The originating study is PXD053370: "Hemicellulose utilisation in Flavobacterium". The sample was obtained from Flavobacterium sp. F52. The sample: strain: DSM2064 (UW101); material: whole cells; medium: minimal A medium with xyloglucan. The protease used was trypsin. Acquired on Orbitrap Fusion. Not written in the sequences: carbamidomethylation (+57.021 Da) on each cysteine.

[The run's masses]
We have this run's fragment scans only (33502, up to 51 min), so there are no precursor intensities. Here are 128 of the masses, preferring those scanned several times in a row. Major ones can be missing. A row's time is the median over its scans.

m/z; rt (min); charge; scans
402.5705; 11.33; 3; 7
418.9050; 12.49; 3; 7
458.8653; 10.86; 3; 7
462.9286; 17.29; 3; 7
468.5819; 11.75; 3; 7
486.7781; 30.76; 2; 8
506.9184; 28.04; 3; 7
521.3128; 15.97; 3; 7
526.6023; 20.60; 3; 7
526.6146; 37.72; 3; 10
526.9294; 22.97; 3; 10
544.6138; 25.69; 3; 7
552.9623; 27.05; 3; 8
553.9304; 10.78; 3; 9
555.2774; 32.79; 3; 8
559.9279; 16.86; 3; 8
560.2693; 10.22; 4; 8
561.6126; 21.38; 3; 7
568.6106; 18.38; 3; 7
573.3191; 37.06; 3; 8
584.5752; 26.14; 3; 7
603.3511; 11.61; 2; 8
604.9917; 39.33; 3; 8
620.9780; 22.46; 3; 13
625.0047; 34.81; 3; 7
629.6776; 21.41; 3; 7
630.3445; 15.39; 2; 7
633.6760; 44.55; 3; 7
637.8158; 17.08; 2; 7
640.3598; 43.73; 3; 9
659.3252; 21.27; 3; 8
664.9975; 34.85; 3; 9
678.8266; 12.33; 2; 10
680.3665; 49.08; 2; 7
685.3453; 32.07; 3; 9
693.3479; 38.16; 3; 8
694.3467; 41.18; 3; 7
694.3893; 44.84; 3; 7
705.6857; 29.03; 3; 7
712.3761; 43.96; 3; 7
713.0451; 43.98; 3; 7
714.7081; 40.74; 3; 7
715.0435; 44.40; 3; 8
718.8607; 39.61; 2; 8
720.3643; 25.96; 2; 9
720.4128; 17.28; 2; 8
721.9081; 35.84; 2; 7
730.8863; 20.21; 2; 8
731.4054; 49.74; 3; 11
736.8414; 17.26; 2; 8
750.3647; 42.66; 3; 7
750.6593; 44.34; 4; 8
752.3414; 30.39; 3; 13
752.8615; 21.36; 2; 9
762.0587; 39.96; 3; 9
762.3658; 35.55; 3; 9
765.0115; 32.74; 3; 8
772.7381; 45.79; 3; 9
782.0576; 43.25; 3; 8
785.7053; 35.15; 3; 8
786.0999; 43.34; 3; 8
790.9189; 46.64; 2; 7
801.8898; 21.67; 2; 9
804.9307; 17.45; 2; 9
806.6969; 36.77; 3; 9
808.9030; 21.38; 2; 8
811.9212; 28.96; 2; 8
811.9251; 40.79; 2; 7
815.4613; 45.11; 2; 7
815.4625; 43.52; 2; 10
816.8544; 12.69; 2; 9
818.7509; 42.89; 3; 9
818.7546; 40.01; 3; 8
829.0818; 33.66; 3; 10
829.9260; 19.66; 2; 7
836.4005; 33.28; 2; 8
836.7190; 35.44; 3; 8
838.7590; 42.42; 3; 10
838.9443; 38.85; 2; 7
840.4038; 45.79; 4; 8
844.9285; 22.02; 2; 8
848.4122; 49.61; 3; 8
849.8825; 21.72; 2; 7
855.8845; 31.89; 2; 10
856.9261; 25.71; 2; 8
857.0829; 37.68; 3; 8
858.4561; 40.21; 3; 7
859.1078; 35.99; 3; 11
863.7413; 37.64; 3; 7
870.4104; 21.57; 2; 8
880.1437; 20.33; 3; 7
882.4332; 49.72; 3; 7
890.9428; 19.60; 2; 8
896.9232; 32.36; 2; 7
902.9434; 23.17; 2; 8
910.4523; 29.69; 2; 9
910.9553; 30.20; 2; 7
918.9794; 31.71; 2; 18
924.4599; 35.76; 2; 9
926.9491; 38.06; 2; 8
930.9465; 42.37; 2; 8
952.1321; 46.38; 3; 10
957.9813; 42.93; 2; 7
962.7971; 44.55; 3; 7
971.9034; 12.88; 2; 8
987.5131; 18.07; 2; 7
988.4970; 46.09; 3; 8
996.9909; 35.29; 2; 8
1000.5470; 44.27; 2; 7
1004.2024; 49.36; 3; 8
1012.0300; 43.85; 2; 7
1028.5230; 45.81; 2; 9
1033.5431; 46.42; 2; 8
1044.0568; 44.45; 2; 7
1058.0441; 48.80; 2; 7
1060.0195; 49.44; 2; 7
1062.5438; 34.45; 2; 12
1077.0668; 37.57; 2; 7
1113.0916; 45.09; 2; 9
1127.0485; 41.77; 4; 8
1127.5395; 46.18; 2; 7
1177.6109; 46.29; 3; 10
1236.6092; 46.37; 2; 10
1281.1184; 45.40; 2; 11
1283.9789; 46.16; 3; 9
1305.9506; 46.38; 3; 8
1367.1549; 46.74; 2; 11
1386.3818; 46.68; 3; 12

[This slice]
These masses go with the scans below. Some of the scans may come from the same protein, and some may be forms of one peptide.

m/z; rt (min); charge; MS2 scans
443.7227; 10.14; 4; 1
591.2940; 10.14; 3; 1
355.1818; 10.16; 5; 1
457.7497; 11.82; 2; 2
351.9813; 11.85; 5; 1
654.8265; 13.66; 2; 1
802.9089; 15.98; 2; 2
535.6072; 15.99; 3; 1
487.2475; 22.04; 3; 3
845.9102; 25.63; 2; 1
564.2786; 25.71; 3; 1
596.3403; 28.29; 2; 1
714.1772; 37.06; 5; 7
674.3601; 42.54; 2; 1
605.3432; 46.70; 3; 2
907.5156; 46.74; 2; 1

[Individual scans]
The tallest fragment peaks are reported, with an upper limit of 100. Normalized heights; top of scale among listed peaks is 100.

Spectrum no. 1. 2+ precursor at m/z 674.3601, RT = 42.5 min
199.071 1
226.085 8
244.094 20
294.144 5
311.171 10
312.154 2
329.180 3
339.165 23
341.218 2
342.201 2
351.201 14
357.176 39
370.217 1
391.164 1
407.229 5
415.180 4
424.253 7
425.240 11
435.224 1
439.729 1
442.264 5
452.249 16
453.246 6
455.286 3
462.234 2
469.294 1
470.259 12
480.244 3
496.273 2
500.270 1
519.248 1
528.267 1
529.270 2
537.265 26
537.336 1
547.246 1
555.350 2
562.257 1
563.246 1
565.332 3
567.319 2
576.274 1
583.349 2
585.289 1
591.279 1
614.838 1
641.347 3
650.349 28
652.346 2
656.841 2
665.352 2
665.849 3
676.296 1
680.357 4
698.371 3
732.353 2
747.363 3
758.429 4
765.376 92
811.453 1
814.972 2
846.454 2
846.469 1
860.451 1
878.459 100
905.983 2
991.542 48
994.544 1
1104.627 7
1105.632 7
Interpreted peaks:
y3+: 351.201
y4+: 480.244
y5+: 537.265
y6+: 650.349
y7+: 765.376
y8+: 878.459
y8++: 439.729
y9+: 991.542
y9++: 496.273
y10+: 1104.627
b2+: 244.094
b3+: 357.176
b4+: 470.259
b5+: 583.349
b6+: 698.371
b7+: 811.453
y4-H2O+: 462.234
y7-H2O+: 747.363
y8-H2O+: 860.451
b2-H2O+: 226.085
b3-H2O+: 339.165
b4-H2O+: 452.249
b5-H2O+: 565.332
b6-H2O+: 680.357
a3+: 329.180
a4+: 442.264
a5+: 555.350
prec-H2O++: 665.352
prec-NH3++: 665.849
int NLL: 341.218
int LID: 342.201
int DLGE: 415.180
int LLID: 455.286
y10+ isotope: 1105.632
Assignment: ENLLIDLGEFGK (0.99)

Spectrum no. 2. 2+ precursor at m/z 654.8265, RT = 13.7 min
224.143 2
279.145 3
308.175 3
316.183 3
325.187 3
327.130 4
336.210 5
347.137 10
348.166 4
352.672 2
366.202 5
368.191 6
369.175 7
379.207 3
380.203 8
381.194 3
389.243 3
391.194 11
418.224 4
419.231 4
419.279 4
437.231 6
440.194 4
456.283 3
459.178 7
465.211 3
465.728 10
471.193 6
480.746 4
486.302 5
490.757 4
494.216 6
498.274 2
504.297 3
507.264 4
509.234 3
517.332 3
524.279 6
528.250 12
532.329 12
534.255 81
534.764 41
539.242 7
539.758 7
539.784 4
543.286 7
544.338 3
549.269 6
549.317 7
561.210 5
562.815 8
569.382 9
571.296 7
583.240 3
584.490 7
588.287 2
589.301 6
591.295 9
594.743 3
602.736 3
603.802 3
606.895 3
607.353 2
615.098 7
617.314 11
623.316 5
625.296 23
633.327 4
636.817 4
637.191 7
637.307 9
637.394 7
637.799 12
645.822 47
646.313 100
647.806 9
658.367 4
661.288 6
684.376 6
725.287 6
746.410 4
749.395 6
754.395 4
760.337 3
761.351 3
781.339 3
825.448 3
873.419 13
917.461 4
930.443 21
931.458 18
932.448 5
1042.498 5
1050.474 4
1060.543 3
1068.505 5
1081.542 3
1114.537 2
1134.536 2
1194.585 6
Interpreted peaks:
y3+: 391.194
y4+: 528.250
y6+: 760.337
y7+: 873.419
y8+: 930.443
y8++: 465.728
y9++: 534.255
b3+: 379.207
b5+: 549.317
b10+: 1134.536
y9-NH3+: 1050.474
b2-H2O+: 224.143
b4-H2O+: 418.224
b6-NH3+: 633.327
prec-H2O++: 645.822
prec-NH3++: 646.313
Assignment: QLHGLTMHSER (0.99)
Protein: aldehyde dehydrogenase (NAD(+)) (NU08_0803, A0A444W2D5, Flavobacterium anhuiense)

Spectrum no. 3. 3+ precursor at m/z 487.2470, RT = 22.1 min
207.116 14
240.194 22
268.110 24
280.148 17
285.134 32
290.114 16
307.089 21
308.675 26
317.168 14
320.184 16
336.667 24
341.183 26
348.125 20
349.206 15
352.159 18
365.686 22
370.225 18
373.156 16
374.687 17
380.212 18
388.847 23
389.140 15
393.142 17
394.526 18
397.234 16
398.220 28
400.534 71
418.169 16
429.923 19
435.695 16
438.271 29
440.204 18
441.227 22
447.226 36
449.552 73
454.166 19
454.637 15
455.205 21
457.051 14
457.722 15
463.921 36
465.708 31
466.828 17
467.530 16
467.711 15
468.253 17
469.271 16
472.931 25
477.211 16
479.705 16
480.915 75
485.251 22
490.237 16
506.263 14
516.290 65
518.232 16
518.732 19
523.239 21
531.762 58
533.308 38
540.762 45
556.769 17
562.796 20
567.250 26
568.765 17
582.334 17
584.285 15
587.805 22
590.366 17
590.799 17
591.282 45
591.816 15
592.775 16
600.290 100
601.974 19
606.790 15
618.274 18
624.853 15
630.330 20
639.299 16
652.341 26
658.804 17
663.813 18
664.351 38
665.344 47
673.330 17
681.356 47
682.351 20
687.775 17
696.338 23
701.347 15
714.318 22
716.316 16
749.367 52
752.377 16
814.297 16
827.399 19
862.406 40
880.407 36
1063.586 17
Interpreted peaks:
y3+: 349.206
y5++: 317.168
y6++: 374.687
y7+: 862.406
y9++: 531.762
y10++: 600.290
y11+++: 449.552
b3+: 398.220
b4+: 485.251
b7+: 827.399
b10++: 606.790
y4-H2O+: 468.253
y6-H2O++: 365.686
y9-NH3++: 523.239
y10-H2O++: 591.282
b3-H2O+: 380.212
a3+: 370.225
Assignment: LFHSINDFHTTK (0.99)

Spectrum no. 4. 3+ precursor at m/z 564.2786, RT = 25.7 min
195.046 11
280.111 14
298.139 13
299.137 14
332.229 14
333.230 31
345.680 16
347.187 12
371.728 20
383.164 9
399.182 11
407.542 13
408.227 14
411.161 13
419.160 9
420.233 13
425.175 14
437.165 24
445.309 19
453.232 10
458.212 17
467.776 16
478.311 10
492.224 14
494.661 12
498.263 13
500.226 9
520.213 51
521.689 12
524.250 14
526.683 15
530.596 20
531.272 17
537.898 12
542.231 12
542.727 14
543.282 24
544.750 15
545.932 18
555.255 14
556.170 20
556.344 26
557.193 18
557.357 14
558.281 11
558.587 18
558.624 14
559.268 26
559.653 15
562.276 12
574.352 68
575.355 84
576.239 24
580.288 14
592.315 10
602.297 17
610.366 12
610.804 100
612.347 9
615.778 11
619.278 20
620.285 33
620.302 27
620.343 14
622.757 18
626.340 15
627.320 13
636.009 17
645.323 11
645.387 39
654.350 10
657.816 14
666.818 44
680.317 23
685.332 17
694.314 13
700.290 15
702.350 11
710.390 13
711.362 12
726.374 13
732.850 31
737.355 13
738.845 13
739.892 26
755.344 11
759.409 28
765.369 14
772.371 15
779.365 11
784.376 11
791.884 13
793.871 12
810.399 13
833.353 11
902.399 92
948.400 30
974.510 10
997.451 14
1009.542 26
Interpreted peaks:
y5+: 612.347
y6+: 759.409
y9++: 562.276
y10++: 610.804
y7-NH3++: 453.232
y10-NH3++: 602.297
y11-NH3++: 666.818
prec-H2O+++: 558.281
Assignment: NLNEPNSYFNHTLK (0.90)

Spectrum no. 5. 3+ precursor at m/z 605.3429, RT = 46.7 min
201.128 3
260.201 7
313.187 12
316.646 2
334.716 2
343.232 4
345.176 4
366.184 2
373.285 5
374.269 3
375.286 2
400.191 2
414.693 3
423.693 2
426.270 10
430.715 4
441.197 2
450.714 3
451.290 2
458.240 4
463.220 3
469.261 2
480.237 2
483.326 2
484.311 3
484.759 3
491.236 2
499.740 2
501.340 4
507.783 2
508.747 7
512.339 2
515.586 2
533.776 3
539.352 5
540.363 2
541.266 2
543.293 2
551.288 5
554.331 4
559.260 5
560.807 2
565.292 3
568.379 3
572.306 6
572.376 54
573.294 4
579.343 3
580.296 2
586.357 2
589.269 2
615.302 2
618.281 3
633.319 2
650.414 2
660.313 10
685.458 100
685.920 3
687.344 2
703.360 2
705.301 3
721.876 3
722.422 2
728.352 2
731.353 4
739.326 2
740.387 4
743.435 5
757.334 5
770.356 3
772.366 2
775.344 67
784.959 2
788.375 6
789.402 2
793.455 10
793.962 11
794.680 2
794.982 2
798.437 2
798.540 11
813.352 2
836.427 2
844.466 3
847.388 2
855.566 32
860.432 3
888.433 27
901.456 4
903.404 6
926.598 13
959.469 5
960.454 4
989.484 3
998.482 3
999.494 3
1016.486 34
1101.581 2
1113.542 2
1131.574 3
Interpreted peaks:
y2+: 260.201
y3+: 373.285
y4+: 501.340
y5+: 572.376
y6+: 685.458
y6++: 343.232
y7+: 798.540
y8+: 855.566
y9+: 926.598
y15++: 793.455
b5+: 573.294
b6+: 660.313
b7+: 775.344
b8+: 888.433
b9+: 959.469
b9++: 480.237
b10+: 1016.486
b10++: 508.747
b11++: 565.292
y4-H2O+: 483.326
y4-NH3+: 484.311
y6-NH3++: 334.716
y15-NH3++: 784.959
b7-H2O+: 757.334
b10-H2O+: 998.482
b10-H2O++: 499.740
a8+: 860.432
int LAQ: 313.187
int TDK: 345.176
int ILAQ: 426.270
y15++ isotope: 793.962
Assignment: DLTDKSDIAGILAQLLK (0.99)

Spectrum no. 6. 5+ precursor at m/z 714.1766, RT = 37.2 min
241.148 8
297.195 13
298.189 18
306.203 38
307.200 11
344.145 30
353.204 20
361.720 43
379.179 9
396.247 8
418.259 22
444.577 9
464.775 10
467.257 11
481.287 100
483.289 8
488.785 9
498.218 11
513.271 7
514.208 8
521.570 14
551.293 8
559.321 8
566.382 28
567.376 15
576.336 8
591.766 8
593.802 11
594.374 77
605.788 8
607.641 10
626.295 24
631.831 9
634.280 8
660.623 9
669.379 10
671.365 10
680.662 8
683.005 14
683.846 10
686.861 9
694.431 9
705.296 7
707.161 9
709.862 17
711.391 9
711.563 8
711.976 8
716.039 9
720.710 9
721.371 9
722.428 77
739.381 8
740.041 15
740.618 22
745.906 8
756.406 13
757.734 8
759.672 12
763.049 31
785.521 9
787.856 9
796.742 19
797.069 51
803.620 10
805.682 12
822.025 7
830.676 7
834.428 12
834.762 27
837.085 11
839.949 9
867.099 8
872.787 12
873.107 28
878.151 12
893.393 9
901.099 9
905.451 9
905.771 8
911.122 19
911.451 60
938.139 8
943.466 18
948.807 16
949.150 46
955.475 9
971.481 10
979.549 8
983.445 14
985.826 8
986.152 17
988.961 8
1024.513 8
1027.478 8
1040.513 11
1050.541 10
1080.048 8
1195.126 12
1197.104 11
Interpreted peaks: no ion series assigned
Assignment: none found

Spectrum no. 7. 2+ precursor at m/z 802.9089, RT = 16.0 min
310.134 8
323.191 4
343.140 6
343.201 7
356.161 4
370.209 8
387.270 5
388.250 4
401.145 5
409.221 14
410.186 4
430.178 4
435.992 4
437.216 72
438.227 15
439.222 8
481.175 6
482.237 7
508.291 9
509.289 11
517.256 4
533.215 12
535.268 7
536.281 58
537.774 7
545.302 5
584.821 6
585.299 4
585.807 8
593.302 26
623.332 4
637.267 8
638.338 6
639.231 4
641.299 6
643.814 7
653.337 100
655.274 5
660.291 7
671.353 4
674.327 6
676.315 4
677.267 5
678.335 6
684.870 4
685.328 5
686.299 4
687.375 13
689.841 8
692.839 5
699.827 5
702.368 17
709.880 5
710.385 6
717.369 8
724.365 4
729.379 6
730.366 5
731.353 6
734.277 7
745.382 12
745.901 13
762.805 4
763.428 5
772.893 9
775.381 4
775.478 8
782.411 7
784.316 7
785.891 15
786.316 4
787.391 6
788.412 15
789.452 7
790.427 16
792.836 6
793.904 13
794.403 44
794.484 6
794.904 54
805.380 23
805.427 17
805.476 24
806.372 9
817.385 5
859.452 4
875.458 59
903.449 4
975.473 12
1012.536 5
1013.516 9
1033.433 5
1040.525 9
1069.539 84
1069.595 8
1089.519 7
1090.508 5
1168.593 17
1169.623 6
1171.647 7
Interpreted peaks:
y3+: 387.270
y7+: 687.375
y8+: 788.412
y9+: 875.458
y9++: 438.227
y10+: 1012.536
y11+: 1069.539
y11++: 535.268
y12+: 1168.593
y13++: 653.337
y14++: 709.880
b4+: 437.216
b5+: 536.281
b6+: 593.302
b7+: 730.366
b8+: 817.385
b10+: 975.473
b12+: 1089.519
a4+: 409.221
a7+: 702.368
prec-H2O++: 793.904
prec-NH3++: 794.403
y14++ isotope: 710.385
prec-NH3++ isotope: 794.904
Assignment: DAIHVGHSTGGGEVIR (0.99)
Protein: Alpha/beta hydrolase (NU08_2602, A0A444VXF8, Flavobacterium anhuiense)

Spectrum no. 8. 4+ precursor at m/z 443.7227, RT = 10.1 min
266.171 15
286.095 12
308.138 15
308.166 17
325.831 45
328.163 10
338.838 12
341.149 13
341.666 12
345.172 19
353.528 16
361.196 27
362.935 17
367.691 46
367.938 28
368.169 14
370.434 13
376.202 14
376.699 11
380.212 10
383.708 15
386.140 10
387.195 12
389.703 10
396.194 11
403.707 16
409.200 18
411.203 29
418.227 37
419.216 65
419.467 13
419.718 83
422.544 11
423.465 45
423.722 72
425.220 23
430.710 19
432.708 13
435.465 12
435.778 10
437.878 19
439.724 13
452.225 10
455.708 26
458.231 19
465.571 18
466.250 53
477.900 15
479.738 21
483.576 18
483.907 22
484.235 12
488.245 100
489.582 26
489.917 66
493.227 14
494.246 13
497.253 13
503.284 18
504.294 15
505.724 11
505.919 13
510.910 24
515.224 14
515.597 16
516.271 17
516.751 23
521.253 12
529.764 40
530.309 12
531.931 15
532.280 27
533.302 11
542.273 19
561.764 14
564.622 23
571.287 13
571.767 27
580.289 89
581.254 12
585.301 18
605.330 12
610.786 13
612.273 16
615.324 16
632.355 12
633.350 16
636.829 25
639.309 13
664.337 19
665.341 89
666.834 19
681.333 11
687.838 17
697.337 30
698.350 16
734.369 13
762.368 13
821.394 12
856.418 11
Interpreted peaks:
y4+: 466.250
y6++: 376.202
y7++: 419.718
y8++: 488.245
y8+++: 325.831
y9++: 561.764
y12++: 697.337
y13+++: 510.910
y5-NH3+: 605.330
y6-NH3+: 734.369
y6-NH3++: 367.691
y7-NH3+: 821.394
y7-NH3++: 411.203
y8-NH3++: 479.738
y9-CH4SO++: 529.764
y12-CH4SO++: 665.341
b3-H2O+: 361.196
b4-H2O+: 418.227
b5-NH3+: 532.280
b6-H2O+: 632.355
Assignment: QLHGLTM(+15.99)HSERPGHR (0.99)
Protein: aldehyde dehydrogenase (NAD(+)) (NU08_0803, A0A444W2D5, Flavobacterium anhuiense)

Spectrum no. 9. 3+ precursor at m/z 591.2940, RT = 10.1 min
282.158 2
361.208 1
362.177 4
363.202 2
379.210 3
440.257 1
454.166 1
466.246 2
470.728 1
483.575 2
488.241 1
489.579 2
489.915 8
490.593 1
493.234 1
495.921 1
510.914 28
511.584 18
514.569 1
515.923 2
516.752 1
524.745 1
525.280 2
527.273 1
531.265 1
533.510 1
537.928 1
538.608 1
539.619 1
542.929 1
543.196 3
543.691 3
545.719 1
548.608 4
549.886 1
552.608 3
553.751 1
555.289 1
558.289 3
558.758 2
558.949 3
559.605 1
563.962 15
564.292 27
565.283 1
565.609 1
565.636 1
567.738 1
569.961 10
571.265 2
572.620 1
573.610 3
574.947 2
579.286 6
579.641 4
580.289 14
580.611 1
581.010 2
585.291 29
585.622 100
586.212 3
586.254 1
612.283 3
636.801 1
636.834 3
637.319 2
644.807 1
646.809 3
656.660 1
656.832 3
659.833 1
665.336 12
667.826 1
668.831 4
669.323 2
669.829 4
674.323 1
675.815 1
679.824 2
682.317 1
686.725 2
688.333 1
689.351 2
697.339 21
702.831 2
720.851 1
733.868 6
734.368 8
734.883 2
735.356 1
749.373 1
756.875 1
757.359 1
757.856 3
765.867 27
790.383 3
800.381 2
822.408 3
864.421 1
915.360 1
The same neutral mass as scan 8, at another charge and at about the same time. Recurring here: that scan's y4+, y8++, y12++ and y13+++.
Interpreted peaks:
y4+: 466.246
y8++: 488.241
y10++: 612.283
y11++: 668.831
y12++: 697.339
y13++: 765.867
y13+++: 510.914
y14++: 822.408
y14+++: 548.608
b3+: 379.210
y6-NH3+: 734.368
y10-CH4SO++: 580.289
y11-H2O++: 659.833
y12-CH4SO++: 665.336
y12-H2O++: 688.333
y13-CH4SO++: 733.868
y13-H2O++: 756.875
y13-NH3++: 757.359
b3-NH3+: 362.177
b11-H2O++: 644.807
b14-H2O++: 790.383
prec-CH4SO+++: 569.961
prec-H2O+++: 585.291
prec-NH3+++: 585.622
Assignment: QLHGLTM(+15.99)HSERPGHR (0.99)
Protein: aldehyde dehydrogenase (NAD(+)) (NU08_0803, A0A444W2D5, Flavobacterium anhuiense)

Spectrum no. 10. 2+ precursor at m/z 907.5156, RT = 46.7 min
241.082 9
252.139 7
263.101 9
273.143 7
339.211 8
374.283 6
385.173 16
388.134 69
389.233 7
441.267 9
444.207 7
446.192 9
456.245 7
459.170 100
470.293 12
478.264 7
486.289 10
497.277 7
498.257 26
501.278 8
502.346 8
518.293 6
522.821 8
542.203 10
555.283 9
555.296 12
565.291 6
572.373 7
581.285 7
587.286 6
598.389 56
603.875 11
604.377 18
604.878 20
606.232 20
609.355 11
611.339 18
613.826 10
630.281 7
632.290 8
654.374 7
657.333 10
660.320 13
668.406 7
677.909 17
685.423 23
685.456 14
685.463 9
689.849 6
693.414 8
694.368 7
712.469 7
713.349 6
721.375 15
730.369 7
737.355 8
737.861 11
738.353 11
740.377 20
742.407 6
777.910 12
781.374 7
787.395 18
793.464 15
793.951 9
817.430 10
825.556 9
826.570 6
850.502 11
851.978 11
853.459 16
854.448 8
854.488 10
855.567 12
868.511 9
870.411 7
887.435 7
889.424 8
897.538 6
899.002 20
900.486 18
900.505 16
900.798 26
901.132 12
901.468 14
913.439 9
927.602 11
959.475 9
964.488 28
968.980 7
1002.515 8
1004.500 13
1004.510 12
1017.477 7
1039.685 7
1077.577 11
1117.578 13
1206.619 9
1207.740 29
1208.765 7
The same neutral mass as scan 5, in a different charge state and at about the same time. Shared peaks include scan 5's b6+, b9+, b11++, y5+, y6+, y8+ and y15++.
Interpreted peaks:
y5+: 572.373
y6+: 685.463
y8+: 855.567
y10+: 1039.685
y13++: 685.423
y15++: 793.464
b6+: 660.320
b9+: 959.475
b11++: 565.291
b14++: 721.375
b15++: 777.910
b5-H2O+: 555.283
b8-H2O+: 870.411
prec-NH3++: 899.002
Assignment: DLTDKSDIAGILAQLLK (0.90)

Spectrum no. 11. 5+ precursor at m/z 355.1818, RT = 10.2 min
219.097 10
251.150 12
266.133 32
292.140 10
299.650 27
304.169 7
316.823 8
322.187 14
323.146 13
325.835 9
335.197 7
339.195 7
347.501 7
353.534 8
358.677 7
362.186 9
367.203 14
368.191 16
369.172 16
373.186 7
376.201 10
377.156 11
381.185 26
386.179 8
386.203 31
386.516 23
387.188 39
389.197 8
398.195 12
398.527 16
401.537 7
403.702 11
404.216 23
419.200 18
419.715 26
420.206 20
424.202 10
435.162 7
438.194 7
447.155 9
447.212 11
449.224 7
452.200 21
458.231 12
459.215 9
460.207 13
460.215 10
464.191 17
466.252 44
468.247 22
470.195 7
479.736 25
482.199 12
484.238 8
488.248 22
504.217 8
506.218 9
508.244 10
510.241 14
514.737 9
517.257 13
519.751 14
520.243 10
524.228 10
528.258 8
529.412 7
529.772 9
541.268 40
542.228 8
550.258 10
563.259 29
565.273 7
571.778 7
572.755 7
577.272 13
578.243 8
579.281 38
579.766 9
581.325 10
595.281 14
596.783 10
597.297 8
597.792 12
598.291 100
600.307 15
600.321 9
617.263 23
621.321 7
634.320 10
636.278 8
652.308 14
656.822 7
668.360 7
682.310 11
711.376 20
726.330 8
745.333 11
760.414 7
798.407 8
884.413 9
Same neutral mass as scan 8, at another charge and at about the same time. The peaks in common include that scan's y4+, y6++, y7++, y8++ and y8+++.
Interpreted peaks:
y4+: 466.252
y6++: 376.201
y7++: 419.715
y8++: 488.248
y8+++: 325.835
y4-NH3+: 449.224
y6-H2O++: 367.203
y8-NH3++: 479.736
b3-NH3+: 362.186
b4-NH3+: 419.200
b8-NH3++: 459.215
Assignment: QLHGLTM(+15.99)HSERPGHR (0.90)
Protein: aldehyde dehydrogenase (NAD(+)) (NU08_0803, A0A444W2D5, Flavobacterium anhuiense)

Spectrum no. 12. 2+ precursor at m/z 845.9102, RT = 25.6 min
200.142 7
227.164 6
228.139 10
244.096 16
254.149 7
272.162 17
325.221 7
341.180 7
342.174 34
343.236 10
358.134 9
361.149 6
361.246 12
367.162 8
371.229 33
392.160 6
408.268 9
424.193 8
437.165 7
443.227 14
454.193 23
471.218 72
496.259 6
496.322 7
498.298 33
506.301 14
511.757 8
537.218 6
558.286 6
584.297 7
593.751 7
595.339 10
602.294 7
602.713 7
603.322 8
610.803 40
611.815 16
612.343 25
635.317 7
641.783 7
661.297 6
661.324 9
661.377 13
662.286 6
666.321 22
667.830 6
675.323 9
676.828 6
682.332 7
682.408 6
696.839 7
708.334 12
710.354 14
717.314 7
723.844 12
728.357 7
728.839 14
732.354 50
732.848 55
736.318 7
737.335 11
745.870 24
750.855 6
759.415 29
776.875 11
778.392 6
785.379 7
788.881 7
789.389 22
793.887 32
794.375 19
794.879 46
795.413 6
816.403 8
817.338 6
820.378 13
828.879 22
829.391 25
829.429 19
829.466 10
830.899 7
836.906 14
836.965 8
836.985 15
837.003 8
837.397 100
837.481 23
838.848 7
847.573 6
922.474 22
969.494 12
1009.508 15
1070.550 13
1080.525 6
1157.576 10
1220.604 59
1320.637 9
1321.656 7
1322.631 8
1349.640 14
The same neutral mass as scan 4, at another charge and at about the same time. Shared peaks include scan 4's y5+, y6+ and y10++.
Interpreted peaks:
y3+: 361.246
y4+: 498.298
y5+: 612.343
y6+: 759.415
y7+: 922.474
y8+: 1009.508
y10+: 1220.604
y10++: 610.803
y11+: 1349.640
y11++: 675.323
y12++: 732.354
y13++: 788.881
b2+: 228.139
b3+: 342.174
b4+: 471.218
y3-H2O+: 343.236
y8-H2O++: 496.259
y10-NH3++: 602.294
y11-H2O++: 666.321
y12-NH3++: 723.844
b4-NH3+: 454.193
a2+: 200.142
prec-H2O++: 836.906
prec-NH3++: 837.397
Assignment: NLNEPNSYFNHTLK (0.99)
Looks chimeric with: TVAVYSTADAESLHVK [z=2] - b4+ 371.229, y4+ 496.322, y9+ 969.494, y11+ 1157.576, y12+ 1320.637

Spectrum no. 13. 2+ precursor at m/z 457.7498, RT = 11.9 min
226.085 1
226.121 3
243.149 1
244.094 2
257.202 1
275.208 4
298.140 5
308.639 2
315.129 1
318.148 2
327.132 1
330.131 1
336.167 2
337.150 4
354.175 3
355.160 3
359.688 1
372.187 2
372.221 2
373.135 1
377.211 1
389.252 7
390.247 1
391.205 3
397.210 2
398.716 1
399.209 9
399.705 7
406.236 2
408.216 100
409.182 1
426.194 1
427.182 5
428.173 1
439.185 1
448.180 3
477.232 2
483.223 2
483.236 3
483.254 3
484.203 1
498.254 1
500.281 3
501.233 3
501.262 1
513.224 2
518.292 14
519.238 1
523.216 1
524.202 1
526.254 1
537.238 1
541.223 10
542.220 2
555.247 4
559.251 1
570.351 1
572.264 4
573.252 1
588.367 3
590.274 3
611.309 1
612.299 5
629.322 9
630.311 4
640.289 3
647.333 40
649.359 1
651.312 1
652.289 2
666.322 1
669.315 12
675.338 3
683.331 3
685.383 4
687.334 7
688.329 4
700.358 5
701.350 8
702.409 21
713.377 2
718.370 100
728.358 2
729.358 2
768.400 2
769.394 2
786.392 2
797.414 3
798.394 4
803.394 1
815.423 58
Interpreted peaks: no ion series assigned
Assignment: no confident match

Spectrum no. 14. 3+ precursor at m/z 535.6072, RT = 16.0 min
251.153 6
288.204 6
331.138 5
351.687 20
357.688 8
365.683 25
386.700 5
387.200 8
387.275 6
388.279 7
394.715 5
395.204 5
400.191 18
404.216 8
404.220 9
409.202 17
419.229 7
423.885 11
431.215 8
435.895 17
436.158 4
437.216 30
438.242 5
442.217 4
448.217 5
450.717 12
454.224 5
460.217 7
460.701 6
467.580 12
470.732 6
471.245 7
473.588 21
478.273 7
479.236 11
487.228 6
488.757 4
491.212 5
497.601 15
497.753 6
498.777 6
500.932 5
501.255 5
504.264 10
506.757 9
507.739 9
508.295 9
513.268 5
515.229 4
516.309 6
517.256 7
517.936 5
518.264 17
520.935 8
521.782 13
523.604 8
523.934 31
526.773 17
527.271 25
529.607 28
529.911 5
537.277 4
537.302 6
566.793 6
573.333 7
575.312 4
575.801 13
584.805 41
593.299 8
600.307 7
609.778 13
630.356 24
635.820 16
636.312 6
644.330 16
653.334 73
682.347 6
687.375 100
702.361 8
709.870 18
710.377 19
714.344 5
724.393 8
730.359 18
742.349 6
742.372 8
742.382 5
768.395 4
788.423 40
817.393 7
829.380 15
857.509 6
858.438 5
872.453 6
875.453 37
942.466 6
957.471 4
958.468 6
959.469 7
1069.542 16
Same neutral mass as scan 7, at another charge and at about the same time. Recurring here: that scan's b8+, y3+, y7+, y8+, y9+, y11+, y13++ and y14++.
Interpreted peaks:
y2+: 288.204
y3+: 387.275
y4+: 516.309
y5+: 573.333
y6+: 630.356
y7+: 687.375
y8+: 788.423
y8++: 394.715
y9+: 875.453
y10++: 506.757
y11+: 1069.542
y12++: 584.805
y13++: 653.334
y13+++: 435.895
y14++: 709.870
y14+++: 473.588
b4+: 437.216
b6+: 593.299
b7+: 730.359
b7++: 365.683
b8+: 817.393
b8++: 409.202
b13++: 609.778
y9-NH3+: 858.438
y10-H2O++: 497.753
y12-H2O++: 575.801
y13-H2O++: 644.330
b5-H2O+: 518.264
b8-H2O++: 400.191
b9-H2O++: 450.717
b10-H2O++: 479.236
b11-H2O++: 507.739
a7+: 702.361
prec-H2O+++: 529.607
int HVGH: 431.215
y14++ isotope: 710.377
Assignment: DAIHVGHSTGGGEVIR (0.99)
Protein: Alpha/beta hydrolase (NU08_2602, A0A444VXF8, Flavobacterium anhuiense)

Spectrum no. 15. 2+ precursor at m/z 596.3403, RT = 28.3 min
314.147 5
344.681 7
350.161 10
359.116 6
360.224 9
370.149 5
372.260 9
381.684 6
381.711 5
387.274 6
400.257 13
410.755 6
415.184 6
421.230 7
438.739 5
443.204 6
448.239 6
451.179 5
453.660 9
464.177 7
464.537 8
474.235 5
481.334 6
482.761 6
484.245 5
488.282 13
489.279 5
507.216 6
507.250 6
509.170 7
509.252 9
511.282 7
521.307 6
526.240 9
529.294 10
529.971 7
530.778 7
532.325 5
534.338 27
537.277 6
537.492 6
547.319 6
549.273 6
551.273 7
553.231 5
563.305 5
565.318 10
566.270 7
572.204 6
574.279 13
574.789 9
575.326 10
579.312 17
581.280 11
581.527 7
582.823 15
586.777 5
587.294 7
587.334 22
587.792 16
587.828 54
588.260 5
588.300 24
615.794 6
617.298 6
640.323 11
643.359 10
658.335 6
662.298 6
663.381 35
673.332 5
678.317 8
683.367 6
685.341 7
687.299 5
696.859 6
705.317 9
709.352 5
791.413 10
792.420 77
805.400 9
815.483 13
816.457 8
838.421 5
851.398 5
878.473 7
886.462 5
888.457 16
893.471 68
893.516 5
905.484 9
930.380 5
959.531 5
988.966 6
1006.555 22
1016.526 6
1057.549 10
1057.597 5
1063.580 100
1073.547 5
Interpreted peaks:
y3+: 387.274
y4+: 534.338
y5+: 663.381
y6+: 792.420
y7+: 893.471
y8+: 1006.555
y9+: 1063.580
b4+: 400.257
b5+: 529.294
b6+: 658.335
b7+: 805.400
b5-H2O+: 511.282
b6-H2O+: 640.323
b8-H2O+: 886.462
a4+: 372.260
prec-H2O++: 587.334
prec-NH3++: 587.828
Assignment: KGLTEEFVLR (0.99)

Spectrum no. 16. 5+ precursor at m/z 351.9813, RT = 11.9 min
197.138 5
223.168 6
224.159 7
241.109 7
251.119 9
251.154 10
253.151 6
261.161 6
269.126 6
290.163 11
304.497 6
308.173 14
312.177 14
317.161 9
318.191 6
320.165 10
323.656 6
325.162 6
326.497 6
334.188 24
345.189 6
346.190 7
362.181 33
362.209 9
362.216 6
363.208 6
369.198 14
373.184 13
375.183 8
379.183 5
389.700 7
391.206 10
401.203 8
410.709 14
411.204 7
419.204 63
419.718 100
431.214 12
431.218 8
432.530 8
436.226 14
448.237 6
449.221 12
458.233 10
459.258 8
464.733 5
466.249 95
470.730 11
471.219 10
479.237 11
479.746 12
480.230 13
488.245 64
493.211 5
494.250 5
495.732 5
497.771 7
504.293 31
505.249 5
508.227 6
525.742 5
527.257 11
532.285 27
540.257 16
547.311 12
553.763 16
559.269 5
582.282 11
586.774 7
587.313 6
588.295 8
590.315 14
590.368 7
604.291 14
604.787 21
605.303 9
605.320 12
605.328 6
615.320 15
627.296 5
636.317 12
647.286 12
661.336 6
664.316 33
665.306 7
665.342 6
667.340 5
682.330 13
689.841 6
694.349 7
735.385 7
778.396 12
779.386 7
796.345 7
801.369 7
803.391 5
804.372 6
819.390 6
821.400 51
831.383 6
Against scan 9, the neutral mass is about 15.99 Da lighter. Recurring here: that scan's y4+ and y8++. Moved by the same mass, divided by the ion's charge: scan 9's y10++ to 604.291.
Interpreted peaks:
y2+: 312.177
y3+: 369.198
y4+: 466.249
y7++: 419.718
y8++: 488.245
y9++: 553.763
y10++: 604.291
b4+: 436.226
b7++: 391.206
b12++: 694.349
y4-H2O+: 448.237
y4-NH3+: 449.221
y5-NH3+: 605.328
y7-NH3+: 821.400
y7-H2O++: 410.709
y7-NH3++: 411.204
y8-H2O++: 479.237
b3-NH3+: 362.181
b4-NH3+: 419.204
b5-NH3+: 532.285
b9-H2O++: 494.250
b10-NH3++: 559.269
int LHG: 308.173
int SER: 373.184
Assignment: QLHGLTMHSERPGHR (0.99)
Protein: aldehyde dehydrogenase (NAD(+)) (NU08_0803, A0A444W2D5, Flavobacterium anhuiense)

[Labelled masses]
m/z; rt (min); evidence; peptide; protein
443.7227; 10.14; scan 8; QLHGLTM(+15.99)HSERPGHR; aldehyde dehydrogenase (NAD(+)) (A0A444W2D5)
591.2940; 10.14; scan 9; QLHGLTM(+15.99)HSERPGHR; aldehyde dehydrogenase (NAD(+)) (A0A444W2D5)
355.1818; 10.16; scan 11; QLHGLTM(+15.99)HSERPGHR; aldehyde dehydrogenase (NAD(+)) (A0A444W2D5)
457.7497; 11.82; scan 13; unknown; -
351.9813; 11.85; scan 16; QLHGLTMHSERPGHR; aldehyde dehydrogenase (NAD(+)) (A0A444W2D5)
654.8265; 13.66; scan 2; QLHGLTMHSER; aldehyde dehydrogenase (NAD(+)) (A0A444W2D5)
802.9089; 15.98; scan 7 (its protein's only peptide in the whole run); DAIHVGHSTGGGEVIR; Alpha/beta hydrolase (A0A444VXF8) (rests on one peptide)
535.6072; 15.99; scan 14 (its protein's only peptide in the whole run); DAIHVGHSTGGGEVIR; Alpha/beta hydrolase (A0A444VXF8) (rests on one peptide)
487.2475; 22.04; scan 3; LFHSINDFHTTK; -
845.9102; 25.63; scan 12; NLNEPNSYFNHTLK; -
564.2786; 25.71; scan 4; NLNEPNSYFNHTLK; -
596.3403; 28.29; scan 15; KGLTEEFVLR; -
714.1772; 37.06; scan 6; unknown; -
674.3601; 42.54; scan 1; ENLLIDLGEFGK; -
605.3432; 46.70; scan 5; DLTDKSDIAGILAQLLK; -
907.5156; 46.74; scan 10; DLTDKSDIAGILAQLLK; -

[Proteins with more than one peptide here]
- Scans 2, 8, 9, 11 and 16: 2 peptides of aldehyde dehydrogenase (NAD(+)) (NU08_0803, A0A444W2D5, Flavobacterium anhuiense). These scans cover residues 136-150 of its 517 residues.